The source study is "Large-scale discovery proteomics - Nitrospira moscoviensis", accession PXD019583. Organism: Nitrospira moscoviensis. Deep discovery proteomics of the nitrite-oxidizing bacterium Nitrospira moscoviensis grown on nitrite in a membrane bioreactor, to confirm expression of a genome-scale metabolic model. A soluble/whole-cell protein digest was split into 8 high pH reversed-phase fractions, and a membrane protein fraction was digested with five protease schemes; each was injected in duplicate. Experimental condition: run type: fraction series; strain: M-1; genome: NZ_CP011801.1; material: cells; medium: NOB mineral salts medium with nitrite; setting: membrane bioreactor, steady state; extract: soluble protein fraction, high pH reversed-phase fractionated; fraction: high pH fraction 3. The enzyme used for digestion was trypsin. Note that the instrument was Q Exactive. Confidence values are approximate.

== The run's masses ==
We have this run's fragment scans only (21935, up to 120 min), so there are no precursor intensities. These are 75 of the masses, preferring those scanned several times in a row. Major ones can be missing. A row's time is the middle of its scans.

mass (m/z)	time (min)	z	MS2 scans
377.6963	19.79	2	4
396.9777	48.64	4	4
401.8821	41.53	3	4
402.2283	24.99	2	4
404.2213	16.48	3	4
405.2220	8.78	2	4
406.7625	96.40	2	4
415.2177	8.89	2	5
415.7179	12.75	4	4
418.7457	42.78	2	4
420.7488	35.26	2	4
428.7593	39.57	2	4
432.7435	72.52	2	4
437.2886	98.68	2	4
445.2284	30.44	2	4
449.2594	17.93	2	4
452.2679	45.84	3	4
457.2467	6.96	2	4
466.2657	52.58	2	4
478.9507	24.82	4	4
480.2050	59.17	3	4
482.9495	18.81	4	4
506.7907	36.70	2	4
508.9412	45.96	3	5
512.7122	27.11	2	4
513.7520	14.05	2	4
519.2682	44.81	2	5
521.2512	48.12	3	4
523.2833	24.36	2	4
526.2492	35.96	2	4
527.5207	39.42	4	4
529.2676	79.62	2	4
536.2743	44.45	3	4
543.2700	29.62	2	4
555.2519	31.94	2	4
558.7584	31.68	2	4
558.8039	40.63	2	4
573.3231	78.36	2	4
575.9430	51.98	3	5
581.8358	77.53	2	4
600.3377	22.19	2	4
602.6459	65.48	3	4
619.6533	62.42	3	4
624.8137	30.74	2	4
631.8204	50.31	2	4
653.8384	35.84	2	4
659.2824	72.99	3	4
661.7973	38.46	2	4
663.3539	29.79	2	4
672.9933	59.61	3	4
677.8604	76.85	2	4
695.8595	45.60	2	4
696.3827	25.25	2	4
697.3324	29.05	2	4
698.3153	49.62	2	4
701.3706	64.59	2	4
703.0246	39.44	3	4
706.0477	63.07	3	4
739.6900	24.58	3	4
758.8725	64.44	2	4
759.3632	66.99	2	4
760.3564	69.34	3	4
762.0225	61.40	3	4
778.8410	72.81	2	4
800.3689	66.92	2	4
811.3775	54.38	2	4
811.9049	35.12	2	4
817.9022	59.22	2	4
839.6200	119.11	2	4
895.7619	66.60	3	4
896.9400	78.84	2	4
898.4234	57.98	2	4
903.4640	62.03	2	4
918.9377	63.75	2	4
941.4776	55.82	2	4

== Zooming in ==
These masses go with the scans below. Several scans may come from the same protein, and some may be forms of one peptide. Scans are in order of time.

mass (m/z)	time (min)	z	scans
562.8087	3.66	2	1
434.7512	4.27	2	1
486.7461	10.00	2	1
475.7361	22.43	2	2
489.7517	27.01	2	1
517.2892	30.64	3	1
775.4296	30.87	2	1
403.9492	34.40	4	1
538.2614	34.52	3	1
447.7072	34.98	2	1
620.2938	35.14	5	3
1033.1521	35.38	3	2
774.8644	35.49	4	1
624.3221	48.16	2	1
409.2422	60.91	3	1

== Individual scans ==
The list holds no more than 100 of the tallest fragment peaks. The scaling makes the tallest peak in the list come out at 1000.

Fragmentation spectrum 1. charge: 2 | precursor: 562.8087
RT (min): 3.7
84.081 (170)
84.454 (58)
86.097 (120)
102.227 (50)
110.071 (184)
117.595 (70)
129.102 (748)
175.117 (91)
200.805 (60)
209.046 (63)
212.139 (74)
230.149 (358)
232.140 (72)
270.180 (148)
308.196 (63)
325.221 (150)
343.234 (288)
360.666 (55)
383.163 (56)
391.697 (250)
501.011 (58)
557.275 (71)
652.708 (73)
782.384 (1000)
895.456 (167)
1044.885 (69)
ID: TKLPQTSHGR
Confidence in the match: near certain
Identified fragments:
84.081 immonium K-NH3
86.097 immonium L/I
110.071 immonium H
175.117 y1+
212.139 b2-H2O+
230.149 b2+
232.140 y2+
325.221 b3-H2O+
343.234 b3+
383.163 int. TSHG
391.697 y7++
557.275 y5+
782.384 y7+

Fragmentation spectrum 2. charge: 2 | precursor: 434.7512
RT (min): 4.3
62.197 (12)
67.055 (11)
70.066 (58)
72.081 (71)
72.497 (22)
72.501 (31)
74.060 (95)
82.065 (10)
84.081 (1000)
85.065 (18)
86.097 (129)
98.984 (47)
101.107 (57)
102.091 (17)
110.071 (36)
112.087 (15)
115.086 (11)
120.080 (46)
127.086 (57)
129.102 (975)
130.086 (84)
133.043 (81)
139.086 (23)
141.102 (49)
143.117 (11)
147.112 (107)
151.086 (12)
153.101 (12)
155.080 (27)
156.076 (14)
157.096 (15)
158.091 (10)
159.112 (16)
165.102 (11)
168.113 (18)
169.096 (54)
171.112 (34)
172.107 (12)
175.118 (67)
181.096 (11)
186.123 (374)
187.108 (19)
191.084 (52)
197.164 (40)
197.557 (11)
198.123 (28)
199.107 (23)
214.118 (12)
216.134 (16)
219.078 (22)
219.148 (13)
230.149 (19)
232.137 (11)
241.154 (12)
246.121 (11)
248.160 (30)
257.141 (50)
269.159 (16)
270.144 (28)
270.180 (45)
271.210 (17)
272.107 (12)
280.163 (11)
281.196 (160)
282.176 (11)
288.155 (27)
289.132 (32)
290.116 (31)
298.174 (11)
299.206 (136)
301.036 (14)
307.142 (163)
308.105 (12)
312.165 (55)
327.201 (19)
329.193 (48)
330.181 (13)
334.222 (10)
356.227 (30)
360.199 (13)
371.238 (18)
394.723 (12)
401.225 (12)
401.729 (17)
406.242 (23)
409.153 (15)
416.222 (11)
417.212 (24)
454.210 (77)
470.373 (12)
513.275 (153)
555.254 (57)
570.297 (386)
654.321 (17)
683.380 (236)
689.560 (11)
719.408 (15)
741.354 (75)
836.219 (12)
ID: GKLGPSPGR
Confidence in the match: near certain
Identified fragments:
70.066 immonium P
84.081 immonium K-NH3
86.097 immonium L/I
101.107 immonium K
112.087 immonium R-NH3
158.091 y1-NH3+
168.113 b2-H2O+
169.096 b2-NH3+
175.118 y1+
186.123 b2+
232.137 y2+
257.141 y5++
271.210 a3+
281.196 b3-H2O+
299.206 b3+
312.165 y3-NH3+
329.193 y3+
356.227 b4+
406.242 y8++
416.222 y4+
513.275 y5+
570.297 y6+
683.380 y7+

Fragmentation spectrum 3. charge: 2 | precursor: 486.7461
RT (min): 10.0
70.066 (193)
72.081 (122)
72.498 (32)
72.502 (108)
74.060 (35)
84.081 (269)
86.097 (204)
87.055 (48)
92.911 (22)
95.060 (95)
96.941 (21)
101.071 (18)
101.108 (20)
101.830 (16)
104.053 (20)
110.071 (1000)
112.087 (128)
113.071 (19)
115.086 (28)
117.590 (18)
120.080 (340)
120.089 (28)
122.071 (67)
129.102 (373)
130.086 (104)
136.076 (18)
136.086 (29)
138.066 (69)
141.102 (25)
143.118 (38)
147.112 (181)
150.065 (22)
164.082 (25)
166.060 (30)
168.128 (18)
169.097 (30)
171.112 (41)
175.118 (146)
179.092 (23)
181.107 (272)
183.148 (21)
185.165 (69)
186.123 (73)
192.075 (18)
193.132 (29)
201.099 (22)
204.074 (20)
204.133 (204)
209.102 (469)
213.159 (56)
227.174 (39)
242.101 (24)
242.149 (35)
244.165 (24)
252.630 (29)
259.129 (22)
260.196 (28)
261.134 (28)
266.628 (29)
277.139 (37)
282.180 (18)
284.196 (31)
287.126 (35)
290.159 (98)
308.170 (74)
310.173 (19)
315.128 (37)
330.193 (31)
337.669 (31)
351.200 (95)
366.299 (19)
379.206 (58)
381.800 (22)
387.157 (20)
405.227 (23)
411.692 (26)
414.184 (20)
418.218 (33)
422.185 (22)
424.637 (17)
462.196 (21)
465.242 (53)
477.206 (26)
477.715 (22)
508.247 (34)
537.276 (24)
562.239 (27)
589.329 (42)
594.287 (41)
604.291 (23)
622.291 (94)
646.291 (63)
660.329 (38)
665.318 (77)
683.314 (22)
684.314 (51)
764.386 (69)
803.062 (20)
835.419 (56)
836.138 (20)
ID: HAVAENFGK
Confidence in the match: near certain
Identified fragments:
72.081 immonium V
84.081 immonium K-NH3
87.055 immonium N
101.108 immonium K
110.071 immonium H
120.080 immonium F
129.102 y1-H2O+
130.086 y1-NH3+
143.118 int. AV-CO
147.112 y1+
171.112 int. AV
181.107 a2+
186.123 y2-H2O+
204.133 y2+
209.102 b2+
242.149 int. AVA
290.159 b3-H2O+
308.170 b3+
315.128 int. AEN
351.200 y3+
379.206 b4+
418.218 y8++
462.196 int. AENF
465.242 y4+
508.247 b5+
594.287 y5+
622.291 b6+
665.318 y6+
764.386 y7+
835.419 y8+

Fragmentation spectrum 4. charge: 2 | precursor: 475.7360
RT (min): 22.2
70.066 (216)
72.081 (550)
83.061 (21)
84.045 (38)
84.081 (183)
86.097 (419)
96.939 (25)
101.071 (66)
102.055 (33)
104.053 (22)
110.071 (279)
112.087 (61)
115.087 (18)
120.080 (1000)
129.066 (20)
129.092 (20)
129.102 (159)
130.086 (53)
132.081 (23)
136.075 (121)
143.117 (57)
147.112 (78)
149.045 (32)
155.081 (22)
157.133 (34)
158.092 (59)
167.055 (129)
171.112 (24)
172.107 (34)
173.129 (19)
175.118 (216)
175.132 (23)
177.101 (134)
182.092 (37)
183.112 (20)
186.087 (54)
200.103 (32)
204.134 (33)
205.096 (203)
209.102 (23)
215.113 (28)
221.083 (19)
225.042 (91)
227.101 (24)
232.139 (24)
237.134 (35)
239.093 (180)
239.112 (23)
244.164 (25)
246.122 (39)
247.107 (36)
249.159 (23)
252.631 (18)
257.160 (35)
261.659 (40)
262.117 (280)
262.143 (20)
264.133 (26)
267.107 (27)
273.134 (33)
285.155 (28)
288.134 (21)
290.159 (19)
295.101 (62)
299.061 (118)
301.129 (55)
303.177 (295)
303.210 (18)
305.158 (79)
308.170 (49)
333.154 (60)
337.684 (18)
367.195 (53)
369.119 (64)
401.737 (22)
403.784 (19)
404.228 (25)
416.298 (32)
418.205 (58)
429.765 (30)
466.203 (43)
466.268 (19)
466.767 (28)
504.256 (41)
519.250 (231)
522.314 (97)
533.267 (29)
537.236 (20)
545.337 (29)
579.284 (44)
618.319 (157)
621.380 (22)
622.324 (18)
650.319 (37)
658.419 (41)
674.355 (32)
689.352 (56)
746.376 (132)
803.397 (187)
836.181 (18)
ID: FGGAVTDAGR
Confidence in the match: near certain
Identified fragments:
72.081 immonium V
101.071 int. GA-CO
112.087 immonium R-NH3
120.080 immonium F
129.066 int. GA
143.117 int. AV-CO
158.092 y1-NH3+
171.112 int. AV
175.118 y1+
177.101 a2+
186.087 int. GGA
205.096 b2+
215.113 y2-NH3+
232.139 y2+
262.117 b3+
285.155 int. GGAV
303.177 y3+
305.158 a4+
333.154 b4+
418.205 y4+
519.250 y5+
533.267 b6+
618.319 y6+
689.352 y7+
746.376 y8+
803.397 y9+
Likely also present: LAHEGAAVAVHYGK (3+), giving y1+ 147.112, y2+ 204.134, y3+ 367.195, y4+ 504.256, b6+ 579.284, b7+ 650.319, y6+ 674.355

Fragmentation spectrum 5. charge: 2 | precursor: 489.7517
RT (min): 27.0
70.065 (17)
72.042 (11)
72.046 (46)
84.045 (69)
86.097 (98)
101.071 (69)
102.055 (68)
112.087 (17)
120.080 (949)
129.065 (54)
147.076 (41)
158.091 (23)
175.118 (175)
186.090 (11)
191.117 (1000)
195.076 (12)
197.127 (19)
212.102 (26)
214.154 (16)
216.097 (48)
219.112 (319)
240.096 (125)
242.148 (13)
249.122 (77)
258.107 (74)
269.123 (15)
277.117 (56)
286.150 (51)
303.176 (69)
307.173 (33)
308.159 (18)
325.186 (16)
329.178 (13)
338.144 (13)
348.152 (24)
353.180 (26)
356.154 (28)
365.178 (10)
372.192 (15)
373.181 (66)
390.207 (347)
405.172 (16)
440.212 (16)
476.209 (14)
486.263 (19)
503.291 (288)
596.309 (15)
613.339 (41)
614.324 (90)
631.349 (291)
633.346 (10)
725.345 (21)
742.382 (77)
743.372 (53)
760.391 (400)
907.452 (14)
ID: AFEQLSQR
Confidence in the match: near certain
Identified fragments:
84.045 immonium E-H2O
86.097 immonium L/I
101.071 immonium Q
102.055 immonium E
112.087 immonium R-NH3
120.080 immonium F
158.091 y1-NH3+
175.118 y1+
191.117 a2+
214.154 int. QL-CO
216.097 int. SQ
219.112 b2+
240.096 int. EQ-H2O
242.148 int. QL
249.122 int. FE-CO
258.107 int. EQ
277.117 int. FE
286.150 y2-NH3+
303.176 y2+
307.173 y5-H2O++
329.178 int. QLS
348.152 b3+
373.181 y3-NH3+
390.207 y3+
405.172 int. FEQ
476.209 b4+
486.263 y4-NH3+
503.291 y4+
613.339 y5-H2O+
614.324 y5-NH3+
631.349 y5+
742.382 y6-H2O+
760.391 y6+
907.452 y7+

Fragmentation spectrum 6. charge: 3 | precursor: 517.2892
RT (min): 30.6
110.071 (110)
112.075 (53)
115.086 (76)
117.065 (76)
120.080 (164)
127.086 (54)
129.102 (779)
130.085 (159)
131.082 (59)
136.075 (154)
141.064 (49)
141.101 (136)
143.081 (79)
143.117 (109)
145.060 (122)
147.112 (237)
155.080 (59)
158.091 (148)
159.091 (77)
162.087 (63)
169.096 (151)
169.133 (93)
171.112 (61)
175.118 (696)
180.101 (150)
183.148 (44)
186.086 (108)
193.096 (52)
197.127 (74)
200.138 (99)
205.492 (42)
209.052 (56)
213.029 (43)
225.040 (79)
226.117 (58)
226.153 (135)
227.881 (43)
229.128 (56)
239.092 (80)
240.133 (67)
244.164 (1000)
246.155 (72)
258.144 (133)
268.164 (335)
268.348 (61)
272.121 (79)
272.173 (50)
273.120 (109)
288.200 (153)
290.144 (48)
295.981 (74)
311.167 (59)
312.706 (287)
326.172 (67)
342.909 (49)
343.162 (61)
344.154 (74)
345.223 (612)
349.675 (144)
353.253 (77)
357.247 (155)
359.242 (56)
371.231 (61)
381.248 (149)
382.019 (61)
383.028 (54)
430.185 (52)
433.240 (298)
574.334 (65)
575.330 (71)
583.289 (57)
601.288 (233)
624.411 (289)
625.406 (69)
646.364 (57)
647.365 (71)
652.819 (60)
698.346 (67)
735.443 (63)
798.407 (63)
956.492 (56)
ID: SGQAKEPVEPAVLPK
Confidence in the match: near certain
Identified fragments:
117.065 a2+
129.102 y1-H2O+
130.085 y1-NH3+
145.060 b2+
147.112 y1+
226.153 y2-H2O+
244.164 y2+
268.164 int. PAV
273.120 b3+
312.706 y6++
326.172 int. EPV
344.154 b4+
349.675 b7++
357.247 y3+
381.248 int. PAVL
601.288 b6+
624.411 y6+
698.346 b7+

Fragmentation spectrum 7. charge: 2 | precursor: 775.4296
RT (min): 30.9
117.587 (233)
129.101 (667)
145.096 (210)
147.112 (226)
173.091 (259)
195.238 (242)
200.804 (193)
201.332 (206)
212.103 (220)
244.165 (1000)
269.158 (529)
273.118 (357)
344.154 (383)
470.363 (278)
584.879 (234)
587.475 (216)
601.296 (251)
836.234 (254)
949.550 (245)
The same neutral mass as scan 6, at another charge and at about the same time. Recurring here: scan 6's b3+, b4+, b6+, y1+ and y2+.
ID: SGQAKEPVEPAVLPK
Confidence in the match: very likely
Identified fragments:
129.101 y1-H2O+
147.112 y1+
244.165 y2+
273.118 b3+
344.154 b4+
601.296 b6+

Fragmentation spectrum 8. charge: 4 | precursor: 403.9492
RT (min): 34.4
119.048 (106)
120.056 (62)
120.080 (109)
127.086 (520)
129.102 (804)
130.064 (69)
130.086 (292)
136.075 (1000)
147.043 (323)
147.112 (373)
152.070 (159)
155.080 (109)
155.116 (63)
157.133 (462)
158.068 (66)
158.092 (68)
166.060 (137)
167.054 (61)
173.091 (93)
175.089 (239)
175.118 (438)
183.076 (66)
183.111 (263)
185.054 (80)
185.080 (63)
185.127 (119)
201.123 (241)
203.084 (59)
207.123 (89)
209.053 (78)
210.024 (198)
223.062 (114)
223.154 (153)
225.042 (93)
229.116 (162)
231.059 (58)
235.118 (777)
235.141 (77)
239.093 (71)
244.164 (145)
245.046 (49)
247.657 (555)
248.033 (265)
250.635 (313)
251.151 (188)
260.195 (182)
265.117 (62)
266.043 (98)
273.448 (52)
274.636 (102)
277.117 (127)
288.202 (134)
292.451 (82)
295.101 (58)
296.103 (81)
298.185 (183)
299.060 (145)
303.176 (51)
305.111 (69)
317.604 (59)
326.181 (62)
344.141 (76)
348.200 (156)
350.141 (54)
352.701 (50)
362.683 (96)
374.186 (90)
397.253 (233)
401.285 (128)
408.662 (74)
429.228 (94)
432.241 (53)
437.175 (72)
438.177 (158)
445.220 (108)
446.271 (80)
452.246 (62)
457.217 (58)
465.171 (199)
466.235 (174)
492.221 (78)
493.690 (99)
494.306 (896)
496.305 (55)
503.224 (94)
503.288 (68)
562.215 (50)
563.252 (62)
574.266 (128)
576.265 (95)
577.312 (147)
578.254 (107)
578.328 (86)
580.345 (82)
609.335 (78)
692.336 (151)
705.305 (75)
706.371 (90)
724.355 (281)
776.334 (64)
ID: AMKGGMEALDDPHIK
Confidence in the match: near certain
Identified fragments:
129.102 y1-H2O+
130.086 y1-NH3+
147.112 y1+
175.089 a2+
203.084 b2+
247.657 y4++
260.195 y2+
344.141 int. LDD
348.200 int. PHI
350.141 int. DPH
362.683 y6++
374.186 int. MKGG
397.253 y3+
445.220 b5+
465.171 int. DDPH
494.306 y4+
576.265 b6+
609.335 y5+
705.305 b7+
724.355 y6+
776.334 b8+

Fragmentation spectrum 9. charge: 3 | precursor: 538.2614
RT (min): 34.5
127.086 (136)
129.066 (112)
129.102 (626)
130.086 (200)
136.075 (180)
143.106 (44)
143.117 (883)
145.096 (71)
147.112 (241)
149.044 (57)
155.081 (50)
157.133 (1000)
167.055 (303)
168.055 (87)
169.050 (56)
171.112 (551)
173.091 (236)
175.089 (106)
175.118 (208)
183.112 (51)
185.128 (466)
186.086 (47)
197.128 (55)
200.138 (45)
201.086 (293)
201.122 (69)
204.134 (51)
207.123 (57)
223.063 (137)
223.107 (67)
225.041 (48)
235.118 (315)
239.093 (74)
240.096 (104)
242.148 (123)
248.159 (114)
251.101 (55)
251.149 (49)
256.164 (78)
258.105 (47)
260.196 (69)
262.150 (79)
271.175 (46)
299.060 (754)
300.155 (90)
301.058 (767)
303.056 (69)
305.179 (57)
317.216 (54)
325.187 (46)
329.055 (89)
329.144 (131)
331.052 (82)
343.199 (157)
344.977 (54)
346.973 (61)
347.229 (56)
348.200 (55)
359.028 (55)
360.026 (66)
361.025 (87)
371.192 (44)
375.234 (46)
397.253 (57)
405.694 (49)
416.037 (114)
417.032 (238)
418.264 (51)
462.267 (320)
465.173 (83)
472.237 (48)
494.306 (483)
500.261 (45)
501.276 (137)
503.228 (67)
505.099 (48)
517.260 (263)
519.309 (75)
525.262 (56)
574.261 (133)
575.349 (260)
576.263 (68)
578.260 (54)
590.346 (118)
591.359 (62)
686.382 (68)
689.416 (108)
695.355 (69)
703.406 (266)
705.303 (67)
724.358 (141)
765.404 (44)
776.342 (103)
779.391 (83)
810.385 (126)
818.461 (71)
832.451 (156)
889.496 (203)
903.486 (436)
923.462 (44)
Same neutral mass as scan 8, at another charge and at about the same time. Recurring here: scan 8's b6+, b7+, b8+, y1+, y2+, y3+, y4+ and y6+.
ID: AMKGGMEALDDPHIK
Confidence in the match: very likely
Identified fragments:
129.102 y1-H2O+
130.086 y1-NH3+
147.112 y1+
175.089 a2+
260.196 y2+
397.253 y3+
494.306 y4+
576.263 b6+
705.303 b7+
724.358 y6+
776.342 b8+
Likely also present: AIAEVATAVTK (2+), giving b2+ 185.128, y2+ 248.159, b3+ 256.164, y3+ 347.229, y4+ 418.264, y5+ 519.309, y6+ 590.346, y7+ 689.416, y8+ 818.461, y9+ 889.496

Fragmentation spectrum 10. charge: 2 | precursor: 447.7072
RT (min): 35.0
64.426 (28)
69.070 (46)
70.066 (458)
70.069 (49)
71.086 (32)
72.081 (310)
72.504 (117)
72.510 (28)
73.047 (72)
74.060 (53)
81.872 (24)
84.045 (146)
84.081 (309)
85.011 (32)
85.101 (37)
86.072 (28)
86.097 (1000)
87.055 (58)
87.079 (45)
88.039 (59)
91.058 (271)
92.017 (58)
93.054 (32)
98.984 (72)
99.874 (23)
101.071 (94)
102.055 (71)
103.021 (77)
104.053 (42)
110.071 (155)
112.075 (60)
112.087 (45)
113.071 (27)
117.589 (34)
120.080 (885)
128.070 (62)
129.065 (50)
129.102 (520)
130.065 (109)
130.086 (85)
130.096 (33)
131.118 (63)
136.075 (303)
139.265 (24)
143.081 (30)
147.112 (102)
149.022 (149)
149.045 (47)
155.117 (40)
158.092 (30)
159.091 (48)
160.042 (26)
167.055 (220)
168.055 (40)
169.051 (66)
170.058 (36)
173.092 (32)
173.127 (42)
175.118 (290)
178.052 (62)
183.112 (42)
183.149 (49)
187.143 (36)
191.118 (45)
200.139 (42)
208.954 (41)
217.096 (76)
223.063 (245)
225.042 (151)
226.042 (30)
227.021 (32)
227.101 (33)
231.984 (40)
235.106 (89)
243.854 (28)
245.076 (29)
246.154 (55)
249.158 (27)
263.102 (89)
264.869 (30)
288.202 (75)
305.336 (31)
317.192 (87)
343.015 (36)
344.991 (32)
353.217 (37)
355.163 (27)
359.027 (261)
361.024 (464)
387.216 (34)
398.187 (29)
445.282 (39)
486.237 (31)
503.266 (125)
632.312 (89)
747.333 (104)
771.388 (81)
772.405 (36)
ID: FDEWAAR
Confidence in the match: near certain
Identified fragments:
84.045 immonium E-H2O
88.039 immonium D
102.055 immonium E
112.087 immonium R-NH3
120.080 immonium F
158.092 y1-NH3+
159.091 immonium W
175.118 y1+
235.106 a2+
246.154 y2+
263.102 b2+
317.192 y3+
486.237 y4-NH3+
503.266 y4+
632.312 y5+
747.333 y6+

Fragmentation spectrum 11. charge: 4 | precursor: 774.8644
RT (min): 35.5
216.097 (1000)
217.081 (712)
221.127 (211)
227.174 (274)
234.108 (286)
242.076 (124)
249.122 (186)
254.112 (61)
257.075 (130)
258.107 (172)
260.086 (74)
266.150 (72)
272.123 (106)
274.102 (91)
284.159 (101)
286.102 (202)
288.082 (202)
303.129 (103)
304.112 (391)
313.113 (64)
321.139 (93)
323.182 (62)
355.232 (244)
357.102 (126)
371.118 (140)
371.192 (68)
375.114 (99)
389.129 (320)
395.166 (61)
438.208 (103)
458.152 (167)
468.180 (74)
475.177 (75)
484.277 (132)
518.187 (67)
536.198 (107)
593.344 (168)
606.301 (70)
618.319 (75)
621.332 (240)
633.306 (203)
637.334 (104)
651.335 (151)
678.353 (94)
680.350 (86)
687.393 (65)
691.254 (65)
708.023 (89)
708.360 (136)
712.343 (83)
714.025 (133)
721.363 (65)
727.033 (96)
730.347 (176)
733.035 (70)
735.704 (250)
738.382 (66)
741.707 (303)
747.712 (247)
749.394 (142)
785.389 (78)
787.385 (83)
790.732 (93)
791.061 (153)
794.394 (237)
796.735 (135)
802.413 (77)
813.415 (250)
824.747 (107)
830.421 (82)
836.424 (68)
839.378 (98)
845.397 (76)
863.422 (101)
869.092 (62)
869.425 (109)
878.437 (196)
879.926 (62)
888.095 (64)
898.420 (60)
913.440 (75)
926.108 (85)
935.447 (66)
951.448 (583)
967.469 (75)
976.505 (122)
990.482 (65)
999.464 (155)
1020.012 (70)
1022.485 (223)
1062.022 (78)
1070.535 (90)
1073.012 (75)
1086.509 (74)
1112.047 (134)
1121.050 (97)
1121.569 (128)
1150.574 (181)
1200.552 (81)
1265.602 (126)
ID: LIQEHGASDAKN[Deamidated]GHKPAPVSTTFTDGDSQS
Confidence in the match: very likely
Identified fragments:
216.097 y2-H2O+
217.081 y2-NH3+
221.127 int. TF-CO
227.174 b2+
234.108 y2+
242.076 int. GDS-H2O
249.122 int. TF
258.107 int. QE
260.086 int. GDS
266.150 int. PAP
274.102 int. ASD
284.159 int. PVS
288.082 int. DGD
303.129 y3-H2O+
304.112 y3-NH3+
321.139 y3+
323.182 int. GHK
355.232 b3+
371.192 int. IQE
375.114 int. DGDS
389.129 int. TDGD
395.166 int. QEH
438.208 int. KN[Deamidated]GH
475.177 y5-H2O+
484.277 b4+
618.319 b18+++
621.332 b5+
633.306 b12++
651.335 b19+++
678.353 b6+
680.350 b20+++
691.254 y7-H2O+
714.025 b21+++
730.347 b14++
747.712 b22+++
749.394 b7+
785.389 b15-H2O++
794.394 b15++
796.735 b23+++
830.421 b24+++
836.424 b8+
869.425 b17-H2O++
878.437 b17++
926.108 b27+++
951.448 b9+
976.505 b19++
1020.012 b20++
1022.485 b10+
1062.022 b21-NH3++
1070.535 b21++
1112.047 b22-H2O++
1121.050 b22++
1150.574 b11+
1265.602 b12+

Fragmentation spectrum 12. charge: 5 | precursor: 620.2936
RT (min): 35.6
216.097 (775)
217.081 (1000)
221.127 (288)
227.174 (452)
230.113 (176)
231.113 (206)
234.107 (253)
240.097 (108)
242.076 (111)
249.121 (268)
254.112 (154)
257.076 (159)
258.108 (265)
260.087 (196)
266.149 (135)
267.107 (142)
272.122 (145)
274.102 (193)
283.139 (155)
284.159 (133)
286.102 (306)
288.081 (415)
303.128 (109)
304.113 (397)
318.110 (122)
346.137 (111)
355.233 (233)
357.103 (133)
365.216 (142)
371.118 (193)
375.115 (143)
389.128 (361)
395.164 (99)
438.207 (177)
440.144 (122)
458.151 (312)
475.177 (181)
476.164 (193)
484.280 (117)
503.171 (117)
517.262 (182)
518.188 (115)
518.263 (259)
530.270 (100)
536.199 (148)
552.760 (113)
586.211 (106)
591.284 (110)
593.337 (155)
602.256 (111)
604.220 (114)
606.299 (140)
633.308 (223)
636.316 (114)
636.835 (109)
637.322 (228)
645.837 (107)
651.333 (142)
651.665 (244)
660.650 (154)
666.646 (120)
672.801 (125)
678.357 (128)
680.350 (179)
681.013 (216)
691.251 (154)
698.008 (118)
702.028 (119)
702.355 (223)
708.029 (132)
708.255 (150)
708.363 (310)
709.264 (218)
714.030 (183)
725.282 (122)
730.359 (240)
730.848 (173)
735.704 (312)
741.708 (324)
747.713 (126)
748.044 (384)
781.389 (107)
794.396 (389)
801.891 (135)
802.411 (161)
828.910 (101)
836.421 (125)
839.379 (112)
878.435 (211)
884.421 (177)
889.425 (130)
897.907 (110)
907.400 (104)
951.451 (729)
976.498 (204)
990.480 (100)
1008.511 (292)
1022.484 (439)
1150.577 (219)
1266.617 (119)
ID: LIQEHGASDAKN[Deamidated]GHKPAPVSTTFTDGDSQS isolated at M+1
Confidence in the match: very likely
Identified fragments:
216.097 y2-H2O+
217.081 y2-NH3+
227.174 b2+
234.107 y2+
242.076 int. GDS-H2O
260.087 int. GDS
266.149 int. PAP
274.102 int. ASD
284.159 int. PVS
288.081 int. DGD
303.128 y3-H2O+
304.113 y3-NH3+
355.233 b3+
365.216 int. PAPV
375.115 int. DGDS
389.128 int. TDGD
395.164 int. QEH
438.207 int. KN[Deamidated]GH
475.177 y5-H2O+
476.164 y5-NH3+
484.280 b4+
633.308 b12++
651.333 b19+++
651.665 b19+++ 13C
678.357 b6+
680.350 b20+++
691.251 y7-H2O+
709.264 y7+
714.030 b21+++
730.359 b14++
747.713 b22+++
748.044 b22+++ 13C
794.396 b15++
836.421 b8+
878.435 b17++
951.451 b9+
976.498 b19++
1022.484 b10+
1150.577 b11+

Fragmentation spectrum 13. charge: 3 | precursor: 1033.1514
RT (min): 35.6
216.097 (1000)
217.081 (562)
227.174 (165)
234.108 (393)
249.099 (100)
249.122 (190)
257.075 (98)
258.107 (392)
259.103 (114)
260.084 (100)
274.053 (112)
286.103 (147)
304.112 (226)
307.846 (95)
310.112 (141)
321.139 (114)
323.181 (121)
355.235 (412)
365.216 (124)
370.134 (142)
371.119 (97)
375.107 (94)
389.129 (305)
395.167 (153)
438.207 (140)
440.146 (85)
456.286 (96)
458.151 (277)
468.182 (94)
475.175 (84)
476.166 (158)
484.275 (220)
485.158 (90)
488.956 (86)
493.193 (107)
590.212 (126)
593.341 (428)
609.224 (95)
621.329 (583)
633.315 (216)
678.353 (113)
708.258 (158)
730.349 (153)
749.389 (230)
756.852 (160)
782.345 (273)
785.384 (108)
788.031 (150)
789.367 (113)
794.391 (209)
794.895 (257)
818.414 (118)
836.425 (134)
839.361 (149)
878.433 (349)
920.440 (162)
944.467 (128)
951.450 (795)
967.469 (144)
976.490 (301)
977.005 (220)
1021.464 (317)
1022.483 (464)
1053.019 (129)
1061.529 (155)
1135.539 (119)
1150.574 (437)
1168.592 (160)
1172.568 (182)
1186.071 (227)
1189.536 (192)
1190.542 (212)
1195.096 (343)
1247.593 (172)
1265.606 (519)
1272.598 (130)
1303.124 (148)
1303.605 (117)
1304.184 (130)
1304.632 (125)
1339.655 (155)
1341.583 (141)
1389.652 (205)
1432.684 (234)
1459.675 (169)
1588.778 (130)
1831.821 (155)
ID: LIQEHGASDAKN[Deamidated]GHKPAPVSTTFTDGDSQS isolated at M+1
Confidence in the match: very likely
Identified fragments:
216.097 y2-H2O+
217.081 y2-NH3+
227.174 b2+
234.108 y2+
249.122 int. TF
258.107 int. QE
260.084 int. GDS
304.112 y3-NH3+
310.112 int. N[Deamidated]GH
321.139 y3+
323.181 int. GHK
355.235 b3+
365.216 int. PAPV
389.129 int. TDGD
395.167 int. QEH
438.207 int. KN[Deamidated]GH
475.175 y5-H2O+
476.166 y5-NH3+
484.275 b4+
493.193 y5+
590.212 y6-H2O+
593.341 a5+
621.329 b5+
633.315 b12++
678.353 b6+
730.349 b14++
749.389 b7+
785.384 b15-H2O++
794.391 b15++
794.895 b15++ 13C
818.414 b8-H2O+
836.425 b8+
878.433 b17++
951.450 b9+
976.490 b19++
1022.483 b10+
1061.529 b21-H2O++
1150.574 b11+
1186.071 b23-NH3++
1247.593 b12-H2O+
1265.606 b12+
1304.632 b13-H2O+
1341.583 y13+
1459.675 b14+
1831.821 y18+

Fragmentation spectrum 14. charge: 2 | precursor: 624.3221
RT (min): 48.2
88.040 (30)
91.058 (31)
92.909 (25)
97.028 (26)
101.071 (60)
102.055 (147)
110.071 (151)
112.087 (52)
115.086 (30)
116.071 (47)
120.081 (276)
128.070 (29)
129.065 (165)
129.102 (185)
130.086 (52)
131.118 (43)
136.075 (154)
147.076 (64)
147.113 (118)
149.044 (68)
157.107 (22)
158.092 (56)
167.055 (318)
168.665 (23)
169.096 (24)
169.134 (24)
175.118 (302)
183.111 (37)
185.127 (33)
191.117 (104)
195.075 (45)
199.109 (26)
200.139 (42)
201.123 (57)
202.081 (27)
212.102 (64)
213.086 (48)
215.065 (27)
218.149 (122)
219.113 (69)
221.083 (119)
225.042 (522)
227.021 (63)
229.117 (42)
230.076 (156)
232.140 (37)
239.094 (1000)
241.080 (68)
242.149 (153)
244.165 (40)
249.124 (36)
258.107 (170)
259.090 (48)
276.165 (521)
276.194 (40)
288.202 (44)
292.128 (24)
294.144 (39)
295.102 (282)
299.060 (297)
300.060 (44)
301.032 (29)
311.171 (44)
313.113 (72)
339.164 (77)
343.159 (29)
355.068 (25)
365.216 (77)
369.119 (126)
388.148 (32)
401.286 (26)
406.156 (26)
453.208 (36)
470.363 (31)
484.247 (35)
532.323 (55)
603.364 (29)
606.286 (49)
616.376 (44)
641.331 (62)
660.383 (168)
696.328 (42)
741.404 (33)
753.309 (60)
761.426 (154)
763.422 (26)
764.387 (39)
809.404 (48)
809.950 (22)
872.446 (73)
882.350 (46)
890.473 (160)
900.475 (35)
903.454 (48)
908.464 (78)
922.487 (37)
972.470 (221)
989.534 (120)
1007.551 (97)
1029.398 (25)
ID: EQVETGAMLLR isolated at M+1
Confidence in the match: very likely
Identified fragments:
101.071 immonium Q
102.055 a1+
112.087 immonium R-NH3
157.107 y1-H2O+
158.092 y1-NH3+
175.118 y1+
241.080 b2-NH3+
258.107 b2+
288.202 y2+
339.164 b3-H2O+
401.286 y3+
532.323 y4+
603.364 y5+
660.383 y6+
761.426 y7+
890.473 y8+
989.534 y9+

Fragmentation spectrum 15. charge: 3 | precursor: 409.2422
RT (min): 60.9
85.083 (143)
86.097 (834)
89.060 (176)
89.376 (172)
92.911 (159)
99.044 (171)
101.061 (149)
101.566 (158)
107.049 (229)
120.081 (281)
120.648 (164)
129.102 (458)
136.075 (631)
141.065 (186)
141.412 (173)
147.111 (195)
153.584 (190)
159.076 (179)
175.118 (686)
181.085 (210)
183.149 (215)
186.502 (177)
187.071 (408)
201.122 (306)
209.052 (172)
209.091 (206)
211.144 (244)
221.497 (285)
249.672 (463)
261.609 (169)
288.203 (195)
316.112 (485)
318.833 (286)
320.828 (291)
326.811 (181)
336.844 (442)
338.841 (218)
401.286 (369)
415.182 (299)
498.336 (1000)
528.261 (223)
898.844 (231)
ID: ADEVIVTPLIR
Confidence in the match: near certain
Identified fragments:
86.097 immonium L/I
159.076 a2+
175.118 y1+
183.149 int. PL-CO
187.071 b2+
201.122 int. VT
211.144 int. PL
249.672 y4++
288.203 y2+
316.112 b3+
401.286 y3+
415.182 b4+
498.336 y4+
528.261 b5+

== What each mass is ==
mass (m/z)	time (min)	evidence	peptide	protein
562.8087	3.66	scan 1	TKLPQTSHGR	Uncharacterized protein (A0A0K2GEW9)
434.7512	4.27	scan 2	GKLGPSPGR	Uncharacterized protein (A0A0K2GK18)
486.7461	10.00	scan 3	HAVAENFGK	Uncharacterized protein (A0A0K2GK18)
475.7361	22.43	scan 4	FGGAVTDAGR	aclA
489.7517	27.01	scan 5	AFEQLSQR	Uncharacterized protein (A0A0K2GK18)
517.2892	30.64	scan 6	SGQAKEPVEPAVLPK	aclA
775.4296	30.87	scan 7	SGQAKEPVEPAVLPK	aclA
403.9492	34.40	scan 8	AMKGGMEALDDPHIK	aclA
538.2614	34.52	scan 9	AMKGGMEALDDPHIK	aclA
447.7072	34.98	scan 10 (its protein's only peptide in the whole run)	FDEWAAR	ydiU (rests on one peptide)
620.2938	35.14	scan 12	LIQEHGASDAKN[Deamidated]GHKPAPVSTTFTDGDSQS isolated at M+1	Uncharacterized protein (A0A0K2GK18)
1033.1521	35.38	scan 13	LIQEHGASDAKN[Deamidated]GHKPAPVSTTFTDGDSQS isolated at M+1	Uncharacterized protein (A0A0K2GK18)
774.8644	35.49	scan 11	LIQEHGASDAKN[Deamidated]GHKPAPVSTTFTDGDSQS	Uncharacterized protein (A0A0K2GK18)
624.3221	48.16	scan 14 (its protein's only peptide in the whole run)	EQVETGAMLLR isolated at M+1	ydiU (rests on one peptide)
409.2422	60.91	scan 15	ADEVIVTPLIR	aclA

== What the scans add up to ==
- Scans 2, 3, 5, 11, 12 and 13: 4 peptides of Uncharacterized protein (NITMOv2_4574, A0A0K2GK18). These scans cover residues 18-25, 190-198 and 207-245 of its 245 residues.
- Scans 4, 6, 7, 8, 9 and 15: 4 peptides of ATP citrate lyase, alpha subunit (aclA, A0A0K2G940). These scans cover residues 91-105, 321-335, 346-356 and 450-459 of its 606 residues.
- Scans 10 and 14: 2 peptides of Protein nucleotidyltransferase YdiU (ydiU, A0A0K2GK34). These scans cover residues 168-178 and 406-412 of its 497 residues.